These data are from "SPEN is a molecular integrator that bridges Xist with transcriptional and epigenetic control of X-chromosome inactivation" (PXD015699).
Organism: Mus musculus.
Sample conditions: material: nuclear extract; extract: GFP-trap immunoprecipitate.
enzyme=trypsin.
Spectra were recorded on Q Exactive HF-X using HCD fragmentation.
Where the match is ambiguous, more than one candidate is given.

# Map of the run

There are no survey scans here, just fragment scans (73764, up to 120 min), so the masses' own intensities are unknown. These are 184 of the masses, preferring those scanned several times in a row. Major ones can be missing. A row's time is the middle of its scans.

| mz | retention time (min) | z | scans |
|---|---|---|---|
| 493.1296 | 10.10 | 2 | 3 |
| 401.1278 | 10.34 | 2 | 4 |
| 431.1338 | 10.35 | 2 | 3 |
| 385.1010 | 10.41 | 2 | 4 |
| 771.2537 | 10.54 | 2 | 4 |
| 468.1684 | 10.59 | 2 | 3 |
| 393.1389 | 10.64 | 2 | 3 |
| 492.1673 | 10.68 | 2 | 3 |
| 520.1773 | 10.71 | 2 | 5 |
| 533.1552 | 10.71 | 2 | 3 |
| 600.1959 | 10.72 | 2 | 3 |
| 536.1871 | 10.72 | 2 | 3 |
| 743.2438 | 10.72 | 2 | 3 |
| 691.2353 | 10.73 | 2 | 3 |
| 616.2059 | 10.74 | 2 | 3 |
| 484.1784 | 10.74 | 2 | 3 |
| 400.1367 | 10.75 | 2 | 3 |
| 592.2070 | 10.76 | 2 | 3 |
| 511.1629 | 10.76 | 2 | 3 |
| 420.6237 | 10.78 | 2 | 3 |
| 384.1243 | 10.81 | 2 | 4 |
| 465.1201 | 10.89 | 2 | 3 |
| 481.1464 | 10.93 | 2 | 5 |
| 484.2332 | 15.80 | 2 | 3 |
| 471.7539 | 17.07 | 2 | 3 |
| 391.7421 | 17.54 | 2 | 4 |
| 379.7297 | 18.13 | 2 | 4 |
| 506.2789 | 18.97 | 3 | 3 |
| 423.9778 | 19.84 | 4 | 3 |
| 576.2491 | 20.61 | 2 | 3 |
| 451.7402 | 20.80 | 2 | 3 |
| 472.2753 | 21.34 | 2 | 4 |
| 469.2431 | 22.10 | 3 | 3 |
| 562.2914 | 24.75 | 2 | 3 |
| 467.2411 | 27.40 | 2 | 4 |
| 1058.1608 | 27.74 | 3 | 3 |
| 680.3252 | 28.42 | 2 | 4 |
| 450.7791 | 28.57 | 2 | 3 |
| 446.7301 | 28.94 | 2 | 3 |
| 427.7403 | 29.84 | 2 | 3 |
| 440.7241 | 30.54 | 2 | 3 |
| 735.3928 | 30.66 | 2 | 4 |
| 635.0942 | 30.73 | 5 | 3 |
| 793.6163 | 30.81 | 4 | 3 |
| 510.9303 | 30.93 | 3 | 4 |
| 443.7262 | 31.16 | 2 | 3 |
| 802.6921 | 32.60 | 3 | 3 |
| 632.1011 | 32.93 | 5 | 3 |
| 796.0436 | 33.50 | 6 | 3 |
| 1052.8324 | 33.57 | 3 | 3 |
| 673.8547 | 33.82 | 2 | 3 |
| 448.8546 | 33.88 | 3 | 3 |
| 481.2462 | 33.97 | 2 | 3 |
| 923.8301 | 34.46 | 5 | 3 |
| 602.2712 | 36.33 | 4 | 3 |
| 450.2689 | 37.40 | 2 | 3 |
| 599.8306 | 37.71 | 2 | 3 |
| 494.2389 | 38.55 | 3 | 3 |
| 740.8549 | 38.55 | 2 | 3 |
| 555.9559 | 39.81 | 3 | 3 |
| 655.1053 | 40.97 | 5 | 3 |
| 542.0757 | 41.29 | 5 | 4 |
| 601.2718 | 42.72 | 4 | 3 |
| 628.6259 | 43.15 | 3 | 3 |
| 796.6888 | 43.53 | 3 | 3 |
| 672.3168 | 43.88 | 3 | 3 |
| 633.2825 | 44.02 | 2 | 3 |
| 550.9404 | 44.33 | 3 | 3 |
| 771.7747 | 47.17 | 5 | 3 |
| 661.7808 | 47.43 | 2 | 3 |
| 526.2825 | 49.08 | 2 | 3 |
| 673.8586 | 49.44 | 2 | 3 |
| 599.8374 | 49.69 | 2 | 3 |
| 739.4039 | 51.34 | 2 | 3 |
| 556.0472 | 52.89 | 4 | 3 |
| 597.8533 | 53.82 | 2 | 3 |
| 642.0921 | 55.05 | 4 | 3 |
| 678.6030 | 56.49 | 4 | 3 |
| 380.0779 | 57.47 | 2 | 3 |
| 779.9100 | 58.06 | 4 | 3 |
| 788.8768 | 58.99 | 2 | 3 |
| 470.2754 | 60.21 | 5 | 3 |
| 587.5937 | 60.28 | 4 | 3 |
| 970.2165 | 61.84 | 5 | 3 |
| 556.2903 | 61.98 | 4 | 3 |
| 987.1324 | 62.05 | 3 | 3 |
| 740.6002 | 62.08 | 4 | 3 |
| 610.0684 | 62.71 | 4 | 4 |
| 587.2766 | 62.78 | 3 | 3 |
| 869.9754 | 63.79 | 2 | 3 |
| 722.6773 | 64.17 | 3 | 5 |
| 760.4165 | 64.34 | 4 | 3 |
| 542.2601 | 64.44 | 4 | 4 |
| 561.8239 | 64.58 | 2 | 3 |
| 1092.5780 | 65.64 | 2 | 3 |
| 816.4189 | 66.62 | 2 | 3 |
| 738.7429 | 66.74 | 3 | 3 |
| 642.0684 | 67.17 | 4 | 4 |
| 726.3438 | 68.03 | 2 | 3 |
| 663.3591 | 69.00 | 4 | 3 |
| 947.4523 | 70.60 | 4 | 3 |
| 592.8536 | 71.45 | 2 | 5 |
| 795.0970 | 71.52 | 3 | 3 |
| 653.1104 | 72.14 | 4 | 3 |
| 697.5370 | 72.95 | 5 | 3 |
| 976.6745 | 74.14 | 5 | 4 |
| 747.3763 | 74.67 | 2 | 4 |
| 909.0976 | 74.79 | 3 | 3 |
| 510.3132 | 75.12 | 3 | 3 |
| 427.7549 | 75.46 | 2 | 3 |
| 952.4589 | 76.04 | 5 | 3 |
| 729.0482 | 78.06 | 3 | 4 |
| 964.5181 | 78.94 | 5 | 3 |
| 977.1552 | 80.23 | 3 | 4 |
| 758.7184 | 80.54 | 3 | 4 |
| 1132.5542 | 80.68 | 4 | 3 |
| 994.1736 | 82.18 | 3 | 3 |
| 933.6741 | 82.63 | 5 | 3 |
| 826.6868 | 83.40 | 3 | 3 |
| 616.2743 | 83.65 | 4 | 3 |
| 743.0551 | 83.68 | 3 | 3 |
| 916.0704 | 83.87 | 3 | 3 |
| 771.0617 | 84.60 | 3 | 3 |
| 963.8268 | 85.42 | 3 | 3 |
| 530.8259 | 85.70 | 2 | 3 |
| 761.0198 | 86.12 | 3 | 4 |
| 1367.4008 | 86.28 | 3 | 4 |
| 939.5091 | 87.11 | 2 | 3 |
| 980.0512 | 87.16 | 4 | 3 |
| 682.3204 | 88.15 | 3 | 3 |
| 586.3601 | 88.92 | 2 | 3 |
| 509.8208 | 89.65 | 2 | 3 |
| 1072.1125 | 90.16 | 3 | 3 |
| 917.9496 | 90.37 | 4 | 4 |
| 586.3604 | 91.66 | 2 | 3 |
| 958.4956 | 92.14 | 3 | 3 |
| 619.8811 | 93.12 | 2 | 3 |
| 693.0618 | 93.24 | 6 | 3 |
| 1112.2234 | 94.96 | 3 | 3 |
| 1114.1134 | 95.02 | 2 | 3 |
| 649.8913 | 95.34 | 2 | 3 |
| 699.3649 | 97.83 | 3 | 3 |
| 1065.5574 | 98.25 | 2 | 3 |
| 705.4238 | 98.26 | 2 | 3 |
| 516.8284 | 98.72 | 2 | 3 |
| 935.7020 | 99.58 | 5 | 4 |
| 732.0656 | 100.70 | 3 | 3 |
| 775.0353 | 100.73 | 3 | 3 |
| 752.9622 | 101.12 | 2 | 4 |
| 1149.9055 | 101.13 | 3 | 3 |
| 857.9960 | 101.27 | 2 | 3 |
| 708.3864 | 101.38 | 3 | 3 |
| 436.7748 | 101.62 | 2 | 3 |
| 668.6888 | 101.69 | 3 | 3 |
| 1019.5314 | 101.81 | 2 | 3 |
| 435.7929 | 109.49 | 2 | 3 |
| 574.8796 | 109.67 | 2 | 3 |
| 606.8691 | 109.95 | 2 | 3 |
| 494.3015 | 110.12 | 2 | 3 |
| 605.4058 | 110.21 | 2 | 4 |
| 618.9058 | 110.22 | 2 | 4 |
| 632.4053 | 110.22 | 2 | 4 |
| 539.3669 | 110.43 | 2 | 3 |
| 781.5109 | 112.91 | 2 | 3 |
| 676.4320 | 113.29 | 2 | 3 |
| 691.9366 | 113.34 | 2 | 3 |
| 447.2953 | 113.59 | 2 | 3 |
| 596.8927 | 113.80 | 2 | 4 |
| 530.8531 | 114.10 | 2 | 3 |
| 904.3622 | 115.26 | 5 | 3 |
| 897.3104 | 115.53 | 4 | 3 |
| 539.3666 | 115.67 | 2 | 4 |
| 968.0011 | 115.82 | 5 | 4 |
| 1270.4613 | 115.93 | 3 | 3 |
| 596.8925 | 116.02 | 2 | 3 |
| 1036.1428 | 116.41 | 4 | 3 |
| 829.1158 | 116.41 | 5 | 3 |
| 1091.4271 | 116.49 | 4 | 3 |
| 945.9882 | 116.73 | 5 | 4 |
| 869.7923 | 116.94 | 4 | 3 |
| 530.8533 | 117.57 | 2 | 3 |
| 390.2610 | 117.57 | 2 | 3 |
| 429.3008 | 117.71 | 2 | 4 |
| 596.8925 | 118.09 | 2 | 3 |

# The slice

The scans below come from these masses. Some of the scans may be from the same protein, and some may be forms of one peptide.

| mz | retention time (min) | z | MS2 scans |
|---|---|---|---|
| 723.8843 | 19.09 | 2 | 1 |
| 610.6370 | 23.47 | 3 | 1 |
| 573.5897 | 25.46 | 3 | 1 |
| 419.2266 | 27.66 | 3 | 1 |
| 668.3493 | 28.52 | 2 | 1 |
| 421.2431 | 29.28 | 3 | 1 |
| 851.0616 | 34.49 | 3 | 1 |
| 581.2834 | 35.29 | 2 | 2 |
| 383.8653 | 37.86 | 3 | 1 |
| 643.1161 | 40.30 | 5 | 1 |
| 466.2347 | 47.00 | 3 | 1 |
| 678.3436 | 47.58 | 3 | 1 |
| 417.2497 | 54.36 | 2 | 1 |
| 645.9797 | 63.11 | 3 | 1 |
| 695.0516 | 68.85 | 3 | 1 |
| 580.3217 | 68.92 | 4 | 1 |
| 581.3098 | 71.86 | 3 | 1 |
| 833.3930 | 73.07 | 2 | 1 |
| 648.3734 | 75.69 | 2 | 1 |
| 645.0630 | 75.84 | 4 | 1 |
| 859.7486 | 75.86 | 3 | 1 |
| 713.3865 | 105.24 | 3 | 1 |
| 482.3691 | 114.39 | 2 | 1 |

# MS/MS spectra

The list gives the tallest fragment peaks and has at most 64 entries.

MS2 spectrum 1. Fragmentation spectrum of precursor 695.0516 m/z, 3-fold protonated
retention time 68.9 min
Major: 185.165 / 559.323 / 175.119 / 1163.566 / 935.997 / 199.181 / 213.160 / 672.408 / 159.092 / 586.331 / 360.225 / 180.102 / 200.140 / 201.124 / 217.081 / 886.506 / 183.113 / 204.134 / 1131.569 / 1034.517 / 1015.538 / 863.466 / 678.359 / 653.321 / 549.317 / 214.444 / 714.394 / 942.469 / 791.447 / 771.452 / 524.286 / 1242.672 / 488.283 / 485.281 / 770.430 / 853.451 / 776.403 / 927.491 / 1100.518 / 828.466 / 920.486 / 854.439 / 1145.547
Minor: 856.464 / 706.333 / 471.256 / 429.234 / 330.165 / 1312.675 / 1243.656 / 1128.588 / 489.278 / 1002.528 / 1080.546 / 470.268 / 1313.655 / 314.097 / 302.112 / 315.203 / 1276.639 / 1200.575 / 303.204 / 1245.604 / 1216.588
Annotated peaks: y2 +GK = 204.134 | y3 +V = 303.204 | y4 +G = 360.225 | y5 +Q = 488.283 | y6 +A = 559.323 | y7 +I = 672.408 | y9 +DV = 886.506 | y10 +E = 1015.538 | y12 +NI = 1242.672 | y14++ +GK = 714.394 | y18++ = 935.997 | b2 +VI = 213.160 | b4 +SE = 429.234 | b12 = 1312.675 | y5-NH3 = 471.256 | y18-NH3++ = 927.491 | a2 = 185.165 | int ISE = 330.165
Top hit: VISELNGKNIEDVIAQGVGK, probability 0.99
Source protein: Large ribosomal subunit protein P2 (Rplp2, P99027)

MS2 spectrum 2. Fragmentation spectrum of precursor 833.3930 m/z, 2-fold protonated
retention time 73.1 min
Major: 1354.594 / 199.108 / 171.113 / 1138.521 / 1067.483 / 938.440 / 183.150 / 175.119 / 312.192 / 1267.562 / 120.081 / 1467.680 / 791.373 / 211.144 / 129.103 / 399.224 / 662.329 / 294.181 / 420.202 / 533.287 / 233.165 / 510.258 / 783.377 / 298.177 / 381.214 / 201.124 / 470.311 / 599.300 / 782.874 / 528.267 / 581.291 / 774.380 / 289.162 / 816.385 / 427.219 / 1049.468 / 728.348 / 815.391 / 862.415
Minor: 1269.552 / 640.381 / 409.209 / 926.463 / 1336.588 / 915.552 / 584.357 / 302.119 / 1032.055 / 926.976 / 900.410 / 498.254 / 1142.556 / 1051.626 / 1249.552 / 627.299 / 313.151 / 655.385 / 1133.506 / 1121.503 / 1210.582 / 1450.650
Annotated peaks: y1 +R = 175.119 | y2 +N = 289.162 | y3 +M = 420.202 | y4 +I = 533.287 | y5 +E = 662.329 | y6 +E = 791.373 | y7 +F = 938.440 | y8 +E = 1067.483 | y9 +A = 1138.521 | y10 +E = 1267.562 | y11 +S = 1354.594 | y12 +L = 1467.680 | y13++ +P = 782.874 | b2 +TP = 199.108 | b3 +L = 312.192 | b4 +S = 399.224 | b5 +E = 528.267 | b6 +A = 599.300 | b7 +E = 728.348 | b10 +FEE = 1133.506 | y8-H2O = 1049.468 | y9-NH3 = 1121.503 | y10-H2O = 1249.552 | y11-H2O = 1336.588 | y12-NH3 = 1450.650 | b3-H2O = 294.181 | b4-H2O = 381.214 | b5-H2O = 510.258 | b6-H2O = 581.291 | a2 = 171.113 | int PL-CO = 183.150 | int LS = 201.124 | int PL = 211.144 | int PLS = 298.177 | int PLSE = 427.219 | int PLSEA = 498.254 | int PLSEAE = 627.299 | immonium F = 120.081 | y13++ isotope = 783.377
Top hit: TPLSEAEFEEIMNR, probability 0.99
Source protein: Cleavage and polyadenylation specificity factor subunit 6 (Cpsf6, Q6NVF9)

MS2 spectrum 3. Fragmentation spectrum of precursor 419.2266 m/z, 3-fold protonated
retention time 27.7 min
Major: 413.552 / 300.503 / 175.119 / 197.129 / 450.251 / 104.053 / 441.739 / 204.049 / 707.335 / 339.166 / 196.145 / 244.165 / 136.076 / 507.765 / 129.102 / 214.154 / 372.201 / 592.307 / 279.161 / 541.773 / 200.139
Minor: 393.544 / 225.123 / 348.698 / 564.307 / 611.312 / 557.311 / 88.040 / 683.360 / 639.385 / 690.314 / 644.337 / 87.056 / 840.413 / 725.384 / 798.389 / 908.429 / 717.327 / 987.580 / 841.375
Annotated peaks: y1 +R = 175.119 | y4 +PER = 557.311 | y4++ = 279.161 | y6++ +WR = 450.251 | y6+++ = 300.503 | y7++ +D = 507.765 | y8++ +L = 564.307 | y5-NH3++ = 348.698 | y6-NH3++ = 441.739 | b2-NH3 = 225.123 | b3-H2O = 339.166 | b7-NH3 = 908.429 | a2 = 214.154 | precursor-NH3+++ = 413.552 | immonium D = 88.040
Top hit: QLDWRPERR, probability 0.99
Source protein: 17S U2 SnRNP complex component HTATSF1 (Htatsf1, Q8BGC0)

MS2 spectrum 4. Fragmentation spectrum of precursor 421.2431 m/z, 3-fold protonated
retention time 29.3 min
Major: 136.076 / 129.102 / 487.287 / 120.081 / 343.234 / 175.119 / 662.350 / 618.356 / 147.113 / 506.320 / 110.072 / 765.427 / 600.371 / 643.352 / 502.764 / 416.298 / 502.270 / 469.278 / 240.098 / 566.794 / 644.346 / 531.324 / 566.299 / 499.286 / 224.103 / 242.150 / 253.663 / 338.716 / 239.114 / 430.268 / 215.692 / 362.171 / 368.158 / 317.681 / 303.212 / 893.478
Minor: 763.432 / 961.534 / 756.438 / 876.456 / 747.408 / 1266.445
Annotated peaks: y1 +K = 147.113 | y3 +PV = 343.234 | y4 +S = 430.268 | y5 +G = 487.287 | y6 +L = 600.371 | y7 +Y = 763.432 | y9 +PT = 961.534 | b5 = 499.286 | b6 +Y = 662.350 | y1-H2O = 129.102 | y5-H2O = 469.278 | b6-H2O = 644.346 | int PTY = 362.171 | immonium Y = 136.076
Top hit: TAKPTYLGSPVK, probability 0.99
Source protein: MAP7 domain-containing protein 2 (Map7d2, A2AG50)
Looks chimeric with: IQQQFSDLKR (3+, m/z 421.57): y1 = 175.119 | b2 = 242.150 | y2 = 303.212 | y3 = 416.298 | y4 = 531.324 | y5 = 618.356 | y6 = 765.427 | y7 = 893.478

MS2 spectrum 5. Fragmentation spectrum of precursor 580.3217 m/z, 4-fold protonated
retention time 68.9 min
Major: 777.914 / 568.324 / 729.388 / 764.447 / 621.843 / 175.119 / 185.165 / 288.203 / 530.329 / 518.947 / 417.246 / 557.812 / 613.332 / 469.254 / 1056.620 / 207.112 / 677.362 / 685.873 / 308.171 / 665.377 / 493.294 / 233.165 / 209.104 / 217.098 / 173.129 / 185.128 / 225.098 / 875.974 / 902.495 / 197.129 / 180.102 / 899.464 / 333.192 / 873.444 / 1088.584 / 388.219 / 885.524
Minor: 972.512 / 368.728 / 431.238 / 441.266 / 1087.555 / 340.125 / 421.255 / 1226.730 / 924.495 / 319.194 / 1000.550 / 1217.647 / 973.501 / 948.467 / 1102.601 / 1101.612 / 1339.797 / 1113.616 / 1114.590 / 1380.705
Annotated peaks: y1 +R = 175.119 | y8++ = 493.294 | y9++ +E = 557.812 | y10++ +Q = 621.843 | y11++ +Q = 685.873 | y12++ +S = 729.388 | y13++ +P = 777.914 | y13+++ = 518.947 | y15++ +PV = 875.974 | b4 = 469.254 | b5 +V = 568.324 | b6 +P = 665.377 | b6++ = 333.192 | b7 +V = 764.447 | y10-NH3++ = 613.332 | y11-NH3++ = 677.362 | a2 = 233.165 | int IA = 185.128 | int VP = 197.129 | int AH = 209.104 | int AHV = 308.171 | int IAHV = 421.255
Top hit: FIAHVPVPSQQEIEEALVRR, probability 0.99
Source protein: Pre-mRNA-splicing factor ISY1 homolog (Isy1, Q69ZQ2)

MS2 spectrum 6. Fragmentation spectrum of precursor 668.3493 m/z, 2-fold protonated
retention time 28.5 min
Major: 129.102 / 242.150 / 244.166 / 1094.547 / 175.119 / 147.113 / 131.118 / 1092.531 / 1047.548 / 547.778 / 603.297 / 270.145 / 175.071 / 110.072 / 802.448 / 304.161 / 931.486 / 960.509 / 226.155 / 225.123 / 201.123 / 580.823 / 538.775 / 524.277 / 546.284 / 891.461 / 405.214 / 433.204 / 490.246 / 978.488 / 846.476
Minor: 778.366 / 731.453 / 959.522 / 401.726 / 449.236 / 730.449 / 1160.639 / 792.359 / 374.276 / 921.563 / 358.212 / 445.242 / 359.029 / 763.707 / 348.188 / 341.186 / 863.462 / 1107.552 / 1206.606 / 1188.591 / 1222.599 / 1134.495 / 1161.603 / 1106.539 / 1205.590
Annotated peaks: y1 +R = 175.119 | y2 +E = 304.161 | y3 +E = 433.204 | y4 +I = 546.284 | y6 +KQ = 802.448 | y6++ = 401.726 | y7 +E = 931.486 | y8 +Y = 1094.547 | y8++ = 547.778 | y9 +Q = 1222.599 | b2 +LQ = 242.150 | b3 +Y = 405.214 | y8-H2O++ = 538.775 | y9-NH3 = 1205.590 | y9-NH3++ = 603.297 | b2-NH3 = 225.123
Top hit: LQYEKQIEER, probability 0.99
Source protein: MAP7 domain-containing protein 2 (Map7d2, A2AG50)

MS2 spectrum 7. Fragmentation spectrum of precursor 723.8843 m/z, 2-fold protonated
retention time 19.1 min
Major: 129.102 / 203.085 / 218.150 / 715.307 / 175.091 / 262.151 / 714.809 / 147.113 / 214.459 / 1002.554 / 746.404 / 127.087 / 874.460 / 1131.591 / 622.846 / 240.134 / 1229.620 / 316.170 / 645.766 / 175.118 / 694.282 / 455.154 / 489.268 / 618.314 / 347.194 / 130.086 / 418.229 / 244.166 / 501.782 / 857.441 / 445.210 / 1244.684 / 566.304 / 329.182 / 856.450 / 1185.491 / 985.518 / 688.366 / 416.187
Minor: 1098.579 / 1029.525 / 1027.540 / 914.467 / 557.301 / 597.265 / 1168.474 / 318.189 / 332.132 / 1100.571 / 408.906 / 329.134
Annotated peaks: y1 +K = 147.113 | y2 +A = 218.150 | y3 +E = 347.194 | y4 +A = 418.229 | y5 +A = 489.268 | y6 +E = 618.314 | y7 +K = 746.404 | y8 +Q = 874.460 | y9 +K = 1002.554 | y9++ = 501.782 | y10 +E = 1131.591 | y10++ = 566.304 | y11 +I = 1244.684 | y11++ = 622.846 | y12++ +M = 688.366 | b2 +AM = 203.085 | b3 +I = 316.170 | b4 +E = 445.210 | b9 = 1029.525 | b10 +A = 1100.571 | b11 +E = 1229.620 | y1-H2O = 129.102 | y1-NH3 = 130.086 | y3-H2O = 329.182 | y8-H2O = 856.450 | y8-NH3 = 857.441 | y9-NH3 = 985.518 | y10-H2O++ = 557.301 | a2 = 175.091
Top hit: AMIEKQKEAAEAK, probability 0.99
Source protein: MAP7 domain-containing protein 2 (Map7d2, A2AG50)
Looks chimeric with: GSRDYDRGYDSR (2+, m/z 723.82): y1 = 175.118 | y2 = 262.151 | b4 = 416.187 | y5 = 597.265 | b6 = 694.282 | b10 = 1185.491

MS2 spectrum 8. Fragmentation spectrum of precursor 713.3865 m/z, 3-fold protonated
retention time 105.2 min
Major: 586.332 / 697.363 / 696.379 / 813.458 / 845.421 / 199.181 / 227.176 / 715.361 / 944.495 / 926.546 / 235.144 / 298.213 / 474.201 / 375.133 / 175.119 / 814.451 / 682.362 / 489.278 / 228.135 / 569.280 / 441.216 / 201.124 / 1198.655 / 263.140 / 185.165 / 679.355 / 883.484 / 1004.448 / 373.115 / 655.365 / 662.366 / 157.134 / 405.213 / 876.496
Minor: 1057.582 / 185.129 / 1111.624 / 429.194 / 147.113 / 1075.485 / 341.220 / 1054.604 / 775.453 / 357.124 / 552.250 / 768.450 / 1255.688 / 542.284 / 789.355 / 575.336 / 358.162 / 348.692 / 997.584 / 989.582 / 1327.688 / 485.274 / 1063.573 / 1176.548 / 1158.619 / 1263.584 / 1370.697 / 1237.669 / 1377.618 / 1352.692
Annotated peaks: y1 +K = 147.113 | y3 +YM = 441.216 | y4 +Q = 569.280 | y5 +I = 682.362 | y6 +Y = 845.421 | y7 +V = 944.495 | y8 +L = 1057.582 | y9 +T = 1158.619 | y10 +P = 1255.688 | y11 +D = 1370.697 | b2 +LL = 227.176 | b3 +A = 298.213 | b6 +IED = 655.365 | b7 +I = 768.450 | b8 +D = 883.484 | y4-NH3 = 552.250 | y10-H2O = 1237.669 | y11-H2O = 1352.692 | b10-H2O = 1063.573 | a2 = 199.181 | int IED = 358.162 | int YIQ = 405.213
Top hit: LLAIEDIDPTLVYIQYMK, probability 0.99
Source protein: Cleavage stimulation factor subunit 3 (Cstf3, Q99LI7)

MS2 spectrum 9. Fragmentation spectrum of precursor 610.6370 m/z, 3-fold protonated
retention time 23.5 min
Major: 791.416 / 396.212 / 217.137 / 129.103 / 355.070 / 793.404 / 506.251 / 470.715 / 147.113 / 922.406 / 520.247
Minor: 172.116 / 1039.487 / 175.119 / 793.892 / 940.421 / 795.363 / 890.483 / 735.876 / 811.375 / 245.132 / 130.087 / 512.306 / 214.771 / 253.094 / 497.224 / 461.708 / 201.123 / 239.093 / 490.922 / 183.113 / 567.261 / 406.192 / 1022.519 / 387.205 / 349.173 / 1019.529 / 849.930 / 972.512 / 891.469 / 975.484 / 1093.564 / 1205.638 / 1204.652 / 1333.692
Annotated peaks: y1 +K = 147.113 | y7 = 791.416 | y7++ = 396.212 | y8 +V = 890.483 | y9 +E = 1019.529 | y11 +GK = 1204.652 | y12 +E = 1333.692 | y13++ +H = 735.876 | y13+++ = 490.922 | y15++ +LD = 849.930 | b2 +ML = 245.132 | b4 +DH = 497.224 | b7 +EGK = 811.375 | b7++ = 406.192 | b8 +E = 940.421 | b8++ = 470.715 | b9 +V = 1039.487 | b9++ = 520.247 | y1-H2O = 129.103 | y1-NH3 = 130.087 | b8-H2O = 922.406 | b8-H2O++ = 461.708 | a2 = 217.137 | int DH = 253.094
Top hit: MLDHEGKEVPGNRGYK, probability 0.99
Source protein: Pre-mRNA-splicing factor ISY1 homolog (Isy1, Q69ZQ2)

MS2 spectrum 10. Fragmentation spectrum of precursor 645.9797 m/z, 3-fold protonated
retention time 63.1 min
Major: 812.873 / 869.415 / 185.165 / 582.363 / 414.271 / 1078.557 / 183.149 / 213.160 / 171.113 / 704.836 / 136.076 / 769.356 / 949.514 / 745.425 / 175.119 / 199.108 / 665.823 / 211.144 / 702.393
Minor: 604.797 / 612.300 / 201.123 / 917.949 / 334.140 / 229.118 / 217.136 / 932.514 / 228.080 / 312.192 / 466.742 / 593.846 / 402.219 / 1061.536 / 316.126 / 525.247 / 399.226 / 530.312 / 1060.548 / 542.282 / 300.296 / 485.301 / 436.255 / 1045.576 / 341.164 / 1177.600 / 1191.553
Relative to scan 2, the neutral mass is about 270.15 Da heavier. Shared peaks include that scan's b2, b3, b4 and y1. Moved by the same mass, divided by the ion's charge: that scan's y13++ to 917.949 (y15++ here).
Annotated peaks: y1 +R = 175.119 | y6++ = 402.219 | y7++ +E = 466.742 | y9++ +FE = 604.797 | y11++ +AE = 704.836 | y12++ +E = 769.356 | y13++ +S = 812.873 | y14++ +L = 869.415 | y15++ +P = 917.949 | y15+++ = 612.300 | b2 +TP = 199.108 | b3 +L = 312.192 | b4 +S = 399.226 | y4-NH3 = 542.282 | y9-NH3 = 1191.553 | a2 = 171.113 | int PL-CO = 183.149 | int LS = 201.123 | int PL = 211.144
Top hit: TPLSEAEFEEIMNRNR, probability 0.99
Source protein: Cleavage and polyadenylation specificity factor subunit 6 (Cpsf6, Q6NVF9)

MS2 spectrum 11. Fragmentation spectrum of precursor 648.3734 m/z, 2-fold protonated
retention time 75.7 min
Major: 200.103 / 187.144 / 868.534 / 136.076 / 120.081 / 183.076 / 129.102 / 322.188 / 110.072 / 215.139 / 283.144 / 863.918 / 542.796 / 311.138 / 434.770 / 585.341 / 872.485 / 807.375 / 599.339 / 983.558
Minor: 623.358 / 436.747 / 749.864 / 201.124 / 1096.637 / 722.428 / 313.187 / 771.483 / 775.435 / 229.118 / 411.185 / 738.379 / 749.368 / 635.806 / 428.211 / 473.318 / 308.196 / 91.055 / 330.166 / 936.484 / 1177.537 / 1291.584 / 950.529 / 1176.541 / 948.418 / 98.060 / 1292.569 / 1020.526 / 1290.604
Annotated peaks: y7 = 771.483 | y8 +P = 868.534 | y8++ = 434.770 | y9 +D = 983.558 | y10 +L = 1096.637 | b2 +AQ = 200.103 | b3 +L = 313.187 | b4 +D = 428.211 | y1-H2O = 129.102 | b2-NH3 = 183.076 | b4-NH3 = 411.185 | int PPL = 308.196 | int PPLMAL = 623.358
Top hit: AQLDPPLMALVK, probability 0.90
Source protein: Breast cancer type 2 susceptibility protein homolog (Brca2, P97929)

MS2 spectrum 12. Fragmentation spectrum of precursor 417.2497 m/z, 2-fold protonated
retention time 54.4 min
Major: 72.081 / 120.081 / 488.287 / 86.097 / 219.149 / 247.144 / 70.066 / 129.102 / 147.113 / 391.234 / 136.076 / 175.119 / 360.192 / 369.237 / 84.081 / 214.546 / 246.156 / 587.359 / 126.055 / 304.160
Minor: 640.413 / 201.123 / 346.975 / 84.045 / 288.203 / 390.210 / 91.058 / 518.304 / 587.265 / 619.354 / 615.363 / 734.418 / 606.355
Annotated peaks: y1 +K = 147.113 | y3 +PF = 391.234 | y4 +P = 488.287 | y5 +V = 587.359 | y6 +F = 734.418 | b2 +VF = 247.144 | y1-H2O = 129.102 | a2 = 219.149 | immonium P = 70.066 | immonium V = 72.081 | immonium K-NH3 = 84.081 | immonium F = 120.081
Top hit: VFVPPFK, probability 0.99
Source protein: Breast cancer type 2 susceptibility protein homolog (Brca2, P97929)

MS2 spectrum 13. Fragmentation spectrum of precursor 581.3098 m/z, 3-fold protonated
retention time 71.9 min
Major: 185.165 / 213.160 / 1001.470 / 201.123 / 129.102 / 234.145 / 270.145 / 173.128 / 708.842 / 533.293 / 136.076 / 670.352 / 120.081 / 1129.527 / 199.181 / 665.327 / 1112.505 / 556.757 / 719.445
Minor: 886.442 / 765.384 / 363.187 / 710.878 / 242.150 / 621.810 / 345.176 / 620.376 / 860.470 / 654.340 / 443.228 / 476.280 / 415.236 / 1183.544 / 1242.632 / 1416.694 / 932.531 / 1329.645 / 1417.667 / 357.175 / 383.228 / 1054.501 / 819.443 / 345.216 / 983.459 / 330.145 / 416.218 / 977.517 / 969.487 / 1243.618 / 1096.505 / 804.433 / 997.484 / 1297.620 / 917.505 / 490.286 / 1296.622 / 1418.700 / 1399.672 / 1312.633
Annotated peaks: y2 +SK = 234.145 | y3 +E = 363.187 | y5 +GI = 533.293 | y6 +H = 670.352 | y8 +CL = 886.442 | y9 +D = 1001.470 | y10 +Q = 1129.527 | y11++ +L = 621.810 | y12 +S = 1329.645 | y12++ = 665.327 | y13++ +S = 708.842 | y14++ +I = 765.384 | b2 +VL = 213.160 | y1-H2O = 129.102 | y3-H2O = 345.176 | y9-H2O = 983.459 | y10-NH3 = 1112.505 | y10-NH3++ = 556.757 | a2 = 185.165 | int IS-CO = 173.128 | int IS = 201.123 | int LQ = 242.150 | int LQD = 357.175
Top hit: VLISSLQDCLHGIESK, probability 0.99
Source protein: Cleavage and polyadenylation specificity factor subunit 6 (Cpsf6, Q6NVF9)

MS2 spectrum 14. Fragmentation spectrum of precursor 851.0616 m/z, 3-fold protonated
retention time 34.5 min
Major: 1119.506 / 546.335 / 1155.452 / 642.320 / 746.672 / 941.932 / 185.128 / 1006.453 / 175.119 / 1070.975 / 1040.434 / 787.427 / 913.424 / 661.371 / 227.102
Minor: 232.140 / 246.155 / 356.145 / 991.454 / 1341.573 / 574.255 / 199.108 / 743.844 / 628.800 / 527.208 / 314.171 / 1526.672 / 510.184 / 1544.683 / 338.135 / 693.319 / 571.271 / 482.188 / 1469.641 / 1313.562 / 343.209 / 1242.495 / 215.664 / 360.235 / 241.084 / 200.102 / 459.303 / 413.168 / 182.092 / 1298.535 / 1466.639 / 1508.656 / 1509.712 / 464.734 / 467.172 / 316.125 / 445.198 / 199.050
Annotated peaks: y1 +R = 175.119 | y2 +A = 246.155 | y8++ = 464.734 | y11++ +AQE = 628.800 | y12++ +E = 693.319 | y13++ +T = 743.844 | y16++ +NPQ = 913.424 | y17++ +G = 941.932 | y18++ +E = 1006.453 | y19++ +E = 1070.975 | y20++ +P = 1119.506 | y20+++ = 746.672 | b2 +AL = 185.128 | b3 +E = 314.171 | y13-NH3 = 1469.641 | int EP-CO = 199.108 | int AQ = 200.102 | int EP = 227.102 | int EPE-H2O = 338.135 | int EPE = 356.145 | int PEEG = 413.168 | int PEEGN = 527.208
Top hit: ALEPEEGNPQTEAQENGPEREAR, probability 0.99
Source protein: 17S U2 SnRNP complex component HTATSF1 (Htatsf1, Q8BGC0)

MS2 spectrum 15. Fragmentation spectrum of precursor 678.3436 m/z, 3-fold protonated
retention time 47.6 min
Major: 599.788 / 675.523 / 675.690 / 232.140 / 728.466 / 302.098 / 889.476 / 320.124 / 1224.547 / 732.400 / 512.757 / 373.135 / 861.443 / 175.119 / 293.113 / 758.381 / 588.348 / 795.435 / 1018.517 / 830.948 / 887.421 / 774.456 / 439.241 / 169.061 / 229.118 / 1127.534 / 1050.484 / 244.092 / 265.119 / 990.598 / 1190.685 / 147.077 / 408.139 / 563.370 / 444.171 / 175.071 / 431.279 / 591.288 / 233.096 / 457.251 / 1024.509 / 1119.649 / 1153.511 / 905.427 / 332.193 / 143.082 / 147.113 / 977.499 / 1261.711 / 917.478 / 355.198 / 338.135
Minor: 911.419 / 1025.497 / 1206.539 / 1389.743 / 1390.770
Annotated peaks: y1 +K = 147.113 | y6 = 728.466 | y8 +YV = 990.598 | y9 +E = 1119.649 | y10 +A = 1190.685 | y11 +A = 1261.711 | y14++ +AEQ = 795.435 | y15++ +A = 830.948 | b3 +[Acetyl]-SGD = 302.098 | b4 +A = 373.135 | b5 +A = 444.171 | b2-H2O = 169.061 | int GDA = 244.092 | int PEK = 355.198
Top hit: [Acetyl]-SGDAAAEQAAEYVPEKVKK, probability 0.99
Source protein: Cleavage stimulation factor subunit 3 (Cstf3, Q99LI7)

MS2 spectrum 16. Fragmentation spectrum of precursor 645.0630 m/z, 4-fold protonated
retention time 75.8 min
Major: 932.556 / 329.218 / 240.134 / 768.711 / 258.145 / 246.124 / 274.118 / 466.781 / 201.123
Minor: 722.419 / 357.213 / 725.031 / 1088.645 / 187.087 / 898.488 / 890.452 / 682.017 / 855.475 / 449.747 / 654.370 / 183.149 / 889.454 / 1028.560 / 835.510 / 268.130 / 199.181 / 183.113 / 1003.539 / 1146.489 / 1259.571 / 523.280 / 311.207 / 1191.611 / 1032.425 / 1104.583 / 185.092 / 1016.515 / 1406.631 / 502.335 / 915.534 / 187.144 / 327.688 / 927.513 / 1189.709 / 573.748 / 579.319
Annotated peaks: y5 = 654.370 | y5++ = 327.688 | y7 +PF = 898.488 | y7++ = 449.747 | y8++ +F = 523.280 | y17+++ = 682.017 | y18+++ +E = 725.031 | y19+++ +M = 768.711 | b2 +SW = 274.118 | a2 = 246.124
Top hit: SWMEDSLNRADNIFPFPERPR, probability 0.90
Source protein: Cytoplasmic polyadenylation element-binding protein 4 (Cpeb4, Q7TN98)
Looks chimeric with: VTGVPLGYLLTR (2+, m/z 644.89): b2 = 201.123 | b3 = 258.145 | b4 = 357.213 | y4 = 502.335 | y6 = 722.419 | y8 = 932.556 | y10 = 1088.645

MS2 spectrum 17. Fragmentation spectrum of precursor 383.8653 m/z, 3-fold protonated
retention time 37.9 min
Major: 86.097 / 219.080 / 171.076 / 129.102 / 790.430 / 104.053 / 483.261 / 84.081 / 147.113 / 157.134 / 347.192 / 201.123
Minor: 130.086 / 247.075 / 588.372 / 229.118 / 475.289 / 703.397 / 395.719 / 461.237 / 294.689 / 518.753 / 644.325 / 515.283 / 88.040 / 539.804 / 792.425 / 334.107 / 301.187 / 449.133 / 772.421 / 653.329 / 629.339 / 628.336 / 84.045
Annotated peaks: y1 +K = 147.113 | y3 +AE = 347.192 | y4 +K = 475.289 | y5 +L = 588.372 | y5++ = 294.689 | y6 +D = 703.397 | y7 +S = 790.430 | y7++ = 395.719 | y8++ +M = 461.237 | y9++ +D = 518.753 | b2 +LD = 229.118 | y1-H2O = 129.102 | y1-NH3 = 130.086 | y7-H2O = 772.421 | a2 = 201.123 | int MS = 219.080 | int DM = 247.075 | int DMS = 334.107 | int DMSD = 449.133 | immonium E-H2O = 84.045 | immonium K-NH3 = 84.081 | immonium L/I = 86.097 | immonium D = 88.040 | immonium M = 104.053
Top hit: LDMSDLKAEK, probability 0.99
Source protein: Stearoyl-CoA desaturase 2 (Scd2, P13011) (or a close relative)

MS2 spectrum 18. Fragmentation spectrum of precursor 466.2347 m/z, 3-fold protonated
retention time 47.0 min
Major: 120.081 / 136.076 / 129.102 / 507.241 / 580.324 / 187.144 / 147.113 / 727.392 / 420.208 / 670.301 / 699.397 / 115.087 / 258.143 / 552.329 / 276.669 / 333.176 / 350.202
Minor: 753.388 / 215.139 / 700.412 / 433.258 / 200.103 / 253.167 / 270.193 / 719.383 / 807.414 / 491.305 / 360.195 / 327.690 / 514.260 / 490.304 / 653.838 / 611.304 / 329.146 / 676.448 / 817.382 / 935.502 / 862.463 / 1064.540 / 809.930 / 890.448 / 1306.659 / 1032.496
Annotated peaks: y1 +K = 147.113 | y3 +GE = 333.176 | y4 +S = 420.208 | y5 +S = 507.241 | y6 +Y = 670.301 | y7 +F = 817.382 | b2 +LR = 270.193 | b3 +Y = 433.258 | b4 +F = 580.324 | b5 +F = 727.392 | b6 +Y = 890.448 | y1-H2O = 129.102 | y2-H2O = 258.143 | b2-NH3 = 253.167 | a4 = 552.329 | a5 = 699.397 | a6 = 862.463 | immonium F = 120.081 | immonium Y = 136.076
Top hit: LRYFFYSSGEK, probability 0.99
Source protein: Glycogen synthase kinase-3 beta (Gsk3b, Q9WV60) (or a close relative)

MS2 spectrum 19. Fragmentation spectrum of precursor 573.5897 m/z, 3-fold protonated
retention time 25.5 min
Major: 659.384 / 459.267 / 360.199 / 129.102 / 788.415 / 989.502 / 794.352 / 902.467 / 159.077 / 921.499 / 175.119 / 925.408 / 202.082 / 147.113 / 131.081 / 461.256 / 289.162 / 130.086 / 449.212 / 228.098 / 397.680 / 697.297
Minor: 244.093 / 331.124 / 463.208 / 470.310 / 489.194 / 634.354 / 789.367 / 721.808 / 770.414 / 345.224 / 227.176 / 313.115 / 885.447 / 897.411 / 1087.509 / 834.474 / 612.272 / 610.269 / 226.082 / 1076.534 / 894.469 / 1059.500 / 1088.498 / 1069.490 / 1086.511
Annotated peaks: y1 +K = 147.113 | y5 = 610.269 | y6 +S = 697.297 | y7 +P = 794.352 | y7++ = 397.680 | b7 = 925.408 | b7++ = 463.208 | y1-H2O = 129.102 | y1-NH3 = 130.086 | a7 = 897.411
Top hit: MRHFSEHPSMSNMK, probability 0.90
Source protein: 17S U2 SnRNP complex component HTATSF1 (Htatsf1, Q8BGC0)
Looks chimeric with: ASSNESLVANR (2+, m/z 574.29): b2 = 159.077 | y1 = 175.119 | y2 = 289.162 | y3 = 360.199 | y4 = 459.267 | b5 = 489.194 | y6 = 659.384 | y8 = 902.467 | y9 = 989.502 | y10 = 1076.534

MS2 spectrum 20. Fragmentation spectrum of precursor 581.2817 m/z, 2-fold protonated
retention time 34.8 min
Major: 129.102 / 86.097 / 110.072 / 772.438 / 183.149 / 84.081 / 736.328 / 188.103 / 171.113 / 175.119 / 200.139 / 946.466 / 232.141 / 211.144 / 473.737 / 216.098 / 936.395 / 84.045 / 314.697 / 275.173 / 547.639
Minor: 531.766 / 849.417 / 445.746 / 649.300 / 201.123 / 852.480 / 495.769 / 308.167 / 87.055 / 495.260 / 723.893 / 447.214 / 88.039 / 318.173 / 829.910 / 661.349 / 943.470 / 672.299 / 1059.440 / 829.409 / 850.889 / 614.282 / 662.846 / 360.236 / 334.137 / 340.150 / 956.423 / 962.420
Annotated peaks: y3 +AGK = 275.173 | y5 +GD = 447.214 | y7 +AM = 649.300 | y8 +S = 736.328 | y9 +I = 849.417 | y10 +P = 946.466 | y10++ = 473.737 | b2 +NT = 216.098 | y1-H2O = 129.102 | b5-H2O = 495.260 | a1 = 87.055 | a2 = 188.103 | immonium K-NH3 = 84.081 | immonium L/I = 86.097 | immonium D = 88.039
Top hit: NTPISAMGDAGK, probability 0.99
Source protein: MAP7 domain-containing protein 2 (Map7d2, A2AG50)

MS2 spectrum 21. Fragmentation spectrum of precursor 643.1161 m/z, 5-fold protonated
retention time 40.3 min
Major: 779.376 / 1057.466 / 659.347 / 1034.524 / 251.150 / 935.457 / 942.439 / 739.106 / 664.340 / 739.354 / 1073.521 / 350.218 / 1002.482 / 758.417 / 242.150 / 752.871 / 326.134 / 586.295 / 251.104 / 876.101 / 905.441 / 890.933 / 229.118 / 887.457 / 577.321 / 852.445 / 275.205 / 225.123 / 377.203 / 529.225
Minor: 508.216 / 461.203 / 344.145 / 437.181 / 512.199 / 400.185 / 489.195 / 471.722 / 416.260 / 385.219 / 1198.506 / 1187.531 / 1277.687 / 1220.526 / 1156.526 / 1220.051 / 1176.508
Annotated peaks: no assignments
Top hit: not identified
Part of the spectrum fits: VNADEVGGEALGR (2+, m/z 643.82): b4 = 400.185 | y4 = 416.260 | b5 = 529.225 | y7 = 659.347 | y8 = 758.417 | y9 = 887.457 | y10 = 1002.482 | y11 = 1073.521

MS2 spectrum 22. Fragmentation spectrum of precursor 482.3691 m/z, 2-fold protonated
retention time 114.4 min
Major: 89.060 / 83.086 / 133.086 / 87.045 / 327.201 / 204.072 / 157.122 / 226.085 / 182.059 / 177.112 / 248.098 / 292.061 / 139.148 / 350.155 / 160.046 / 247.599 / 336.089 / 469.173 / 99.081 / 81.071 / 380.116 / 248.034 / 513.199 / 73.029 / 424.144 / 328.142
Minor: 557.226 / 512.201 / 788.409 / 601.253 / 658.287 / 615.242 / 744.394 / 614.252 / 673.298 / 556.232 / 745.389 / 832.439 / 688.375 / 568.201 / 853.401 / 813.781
Annotated peaks: no assignments
Top hit: unidentified

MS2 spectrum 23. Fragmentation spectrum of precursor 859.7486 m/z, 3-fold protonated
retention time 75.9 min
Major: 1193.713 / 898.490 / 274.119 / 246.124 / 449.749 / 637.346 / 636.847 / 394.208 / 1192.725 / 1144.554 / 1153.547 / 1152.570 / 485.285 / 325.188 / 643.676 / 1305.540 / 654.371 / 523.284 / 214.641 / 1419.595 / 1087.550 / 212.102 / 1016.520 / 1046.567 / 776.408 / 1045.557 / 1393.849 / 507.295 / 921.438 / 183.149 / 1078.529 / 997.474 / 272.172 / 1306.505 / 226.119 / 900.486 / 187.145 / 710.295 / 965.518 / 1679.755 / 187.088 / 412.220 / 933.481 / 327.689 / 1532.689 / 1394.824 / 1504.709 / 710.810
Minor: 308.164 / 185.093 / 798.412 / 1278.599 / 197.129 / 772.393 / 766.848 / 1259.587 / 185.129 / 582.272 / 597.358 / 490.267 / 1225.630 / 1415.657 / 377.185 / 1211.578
The same neutral mass as scan 16, at another charge and at about the same time. The peaks in common include scan 16's b2, y5, y5++, y7, y7++ and y8++.
Annotated peaks: y2 +PR = 272.172 | y3++ +R = 214.641 | y5 +PE = 654.371 | y5++ = 327.689 | y7 +PF = 898.490 | y7++ = 449.749 | y8 +F = 1045.557 | y8++ = 523.284 | y10++ +NI = 636.847 | y19++ = 1152.570 | b2 +SW = 274.119 | b11 = 1305.540 | b12 +N = 1419.595 | b12++ = 710.295 | b13 +I = 1532.689 | b13++ = 766.848 | b14 +F = 1679.755 | b19++ = 1153.547 | y5-NH3 = 637.346 | y18-NH3++ = 1078.529 | a2 = 246.124 | y8 isotope = 1046.567
Top hit: SWMEDSLNRADNIFPFPERPR, probability 0.90
Source protein: Cytoplasmic polyadenylation element-binding protein 4 (Cpeb4, Q7TN98)

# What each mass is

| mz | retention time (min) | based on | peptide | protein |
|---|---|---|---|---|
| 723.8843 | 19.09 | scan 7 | AMIEKQKEAAEAK | Map7d2 |
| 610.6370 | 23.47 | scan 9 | MLDHEGKEVPGNRGYK | Isy1 |
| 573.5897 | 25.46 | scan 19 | MRHFSEHPSMSNMK | Htatsf1 |
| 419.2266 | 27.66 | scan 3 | QLDWRPERR | Htatsf1 |
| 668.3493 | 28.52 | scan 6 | LQYEKQIEER | Map7d2 |
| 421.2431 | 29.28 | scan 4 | TAKPTYLGSPVK | Map7d2 |
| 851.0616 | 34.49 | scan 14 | ALEPEEGNPQTEAQENGPEREAR | Htatsf1 |
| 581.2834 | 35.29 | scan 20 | NTPISAMGDAGK | Map7d2 |
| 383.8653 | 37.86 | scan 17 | LDMSDLKAEK | Scd2 (or a close relative) |
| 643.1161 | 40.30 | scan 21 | unknown | - |
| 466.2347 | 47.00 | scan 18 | LRYFFYSSGEK | Gsk3b (or a close relative) |
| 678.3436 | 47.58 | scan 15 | [Acetyl]-SGDAAAEQAAEYVPEKVKK | Cstf3 |
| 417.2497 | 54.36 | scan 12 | VFVPPFK | Brca2 |
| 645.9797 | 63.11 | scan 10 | TPLSEAEFEEIMNRNR | Cpsf6 |
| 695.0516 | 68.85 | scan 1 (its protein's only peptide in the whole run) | VISELNGKNIEDVIAQGVGK | Rplp2 (rests on one peptide) |
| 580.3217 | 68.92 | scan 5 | FIAHVPVPSQQEIEEALVRR | Isy1 |
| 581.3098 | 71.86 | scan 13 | VLISSLQDCLHGIESK | Cpsf6 |
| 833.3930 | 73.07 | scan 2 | TPLSEAEFEEIMNR | Cpsf6 |
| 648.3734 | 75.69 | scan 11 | AQLDPPLMALVK | Brca2 |
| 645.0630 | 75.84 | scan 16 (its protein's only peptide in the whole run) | SWMEDSLNRADNIFPFPERPR | Cpeb4 (rests on one peptide) |
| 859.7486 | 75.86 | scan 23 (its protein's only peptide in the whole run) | SWMEDSLNRADNIFPFPERPR | Cpeb4 (rests on one peptide) |
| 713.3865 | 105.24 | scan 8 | LLAIEDIDPTLVYIQYMK | Cstf3 |
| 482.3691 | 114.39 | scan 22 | unknown | - |

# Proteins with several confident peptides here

- Scans 2, 10 and 13: 3 peptides of Cleavage and polyadenylation specificity factor subunit 6 (Cpsf6, Q6NVF9). These scans cover residues 407-422 and 468-483 of its 551 residues.
- Scans 3, 14 and 19: 3 peptides of 17S U2 SnRNP complex component HTATSF1 (Htatsf1, Q8BGC0). These scans cover residues 247-255, 400-413 and 481-503 of its 757 residues.
- Scans 4, 6, 7 and 20: 4 peptides of MAP7 domain-containing protein 2 (Map7d2, A2AG50). These scans cover residues 107-116, 274-285, 349-360 and 548-560 of its 781 residues.
- Scans 5 and 9: 2 peptides of Pre-mRNA-splicing factor ISY1 homolog (Isy1, Q69ZQ2). These scans cover residues 106-121 and 239-258 of its 285 residues.
- Scans 8 and 15: 2 peptides of Cleavage stimulation factor subunit 3 (Cstf3, Q99LI7). These scans cover residues 2-20 and 366-383 of its 717 residues.
- Scans 11 and 12: 2 peptides of Breast cancer type 2 susceptibility protein homolog (Brca2, P97929). These scans cover residues 2350-2356 and 2651-2662 of its 3329 residues.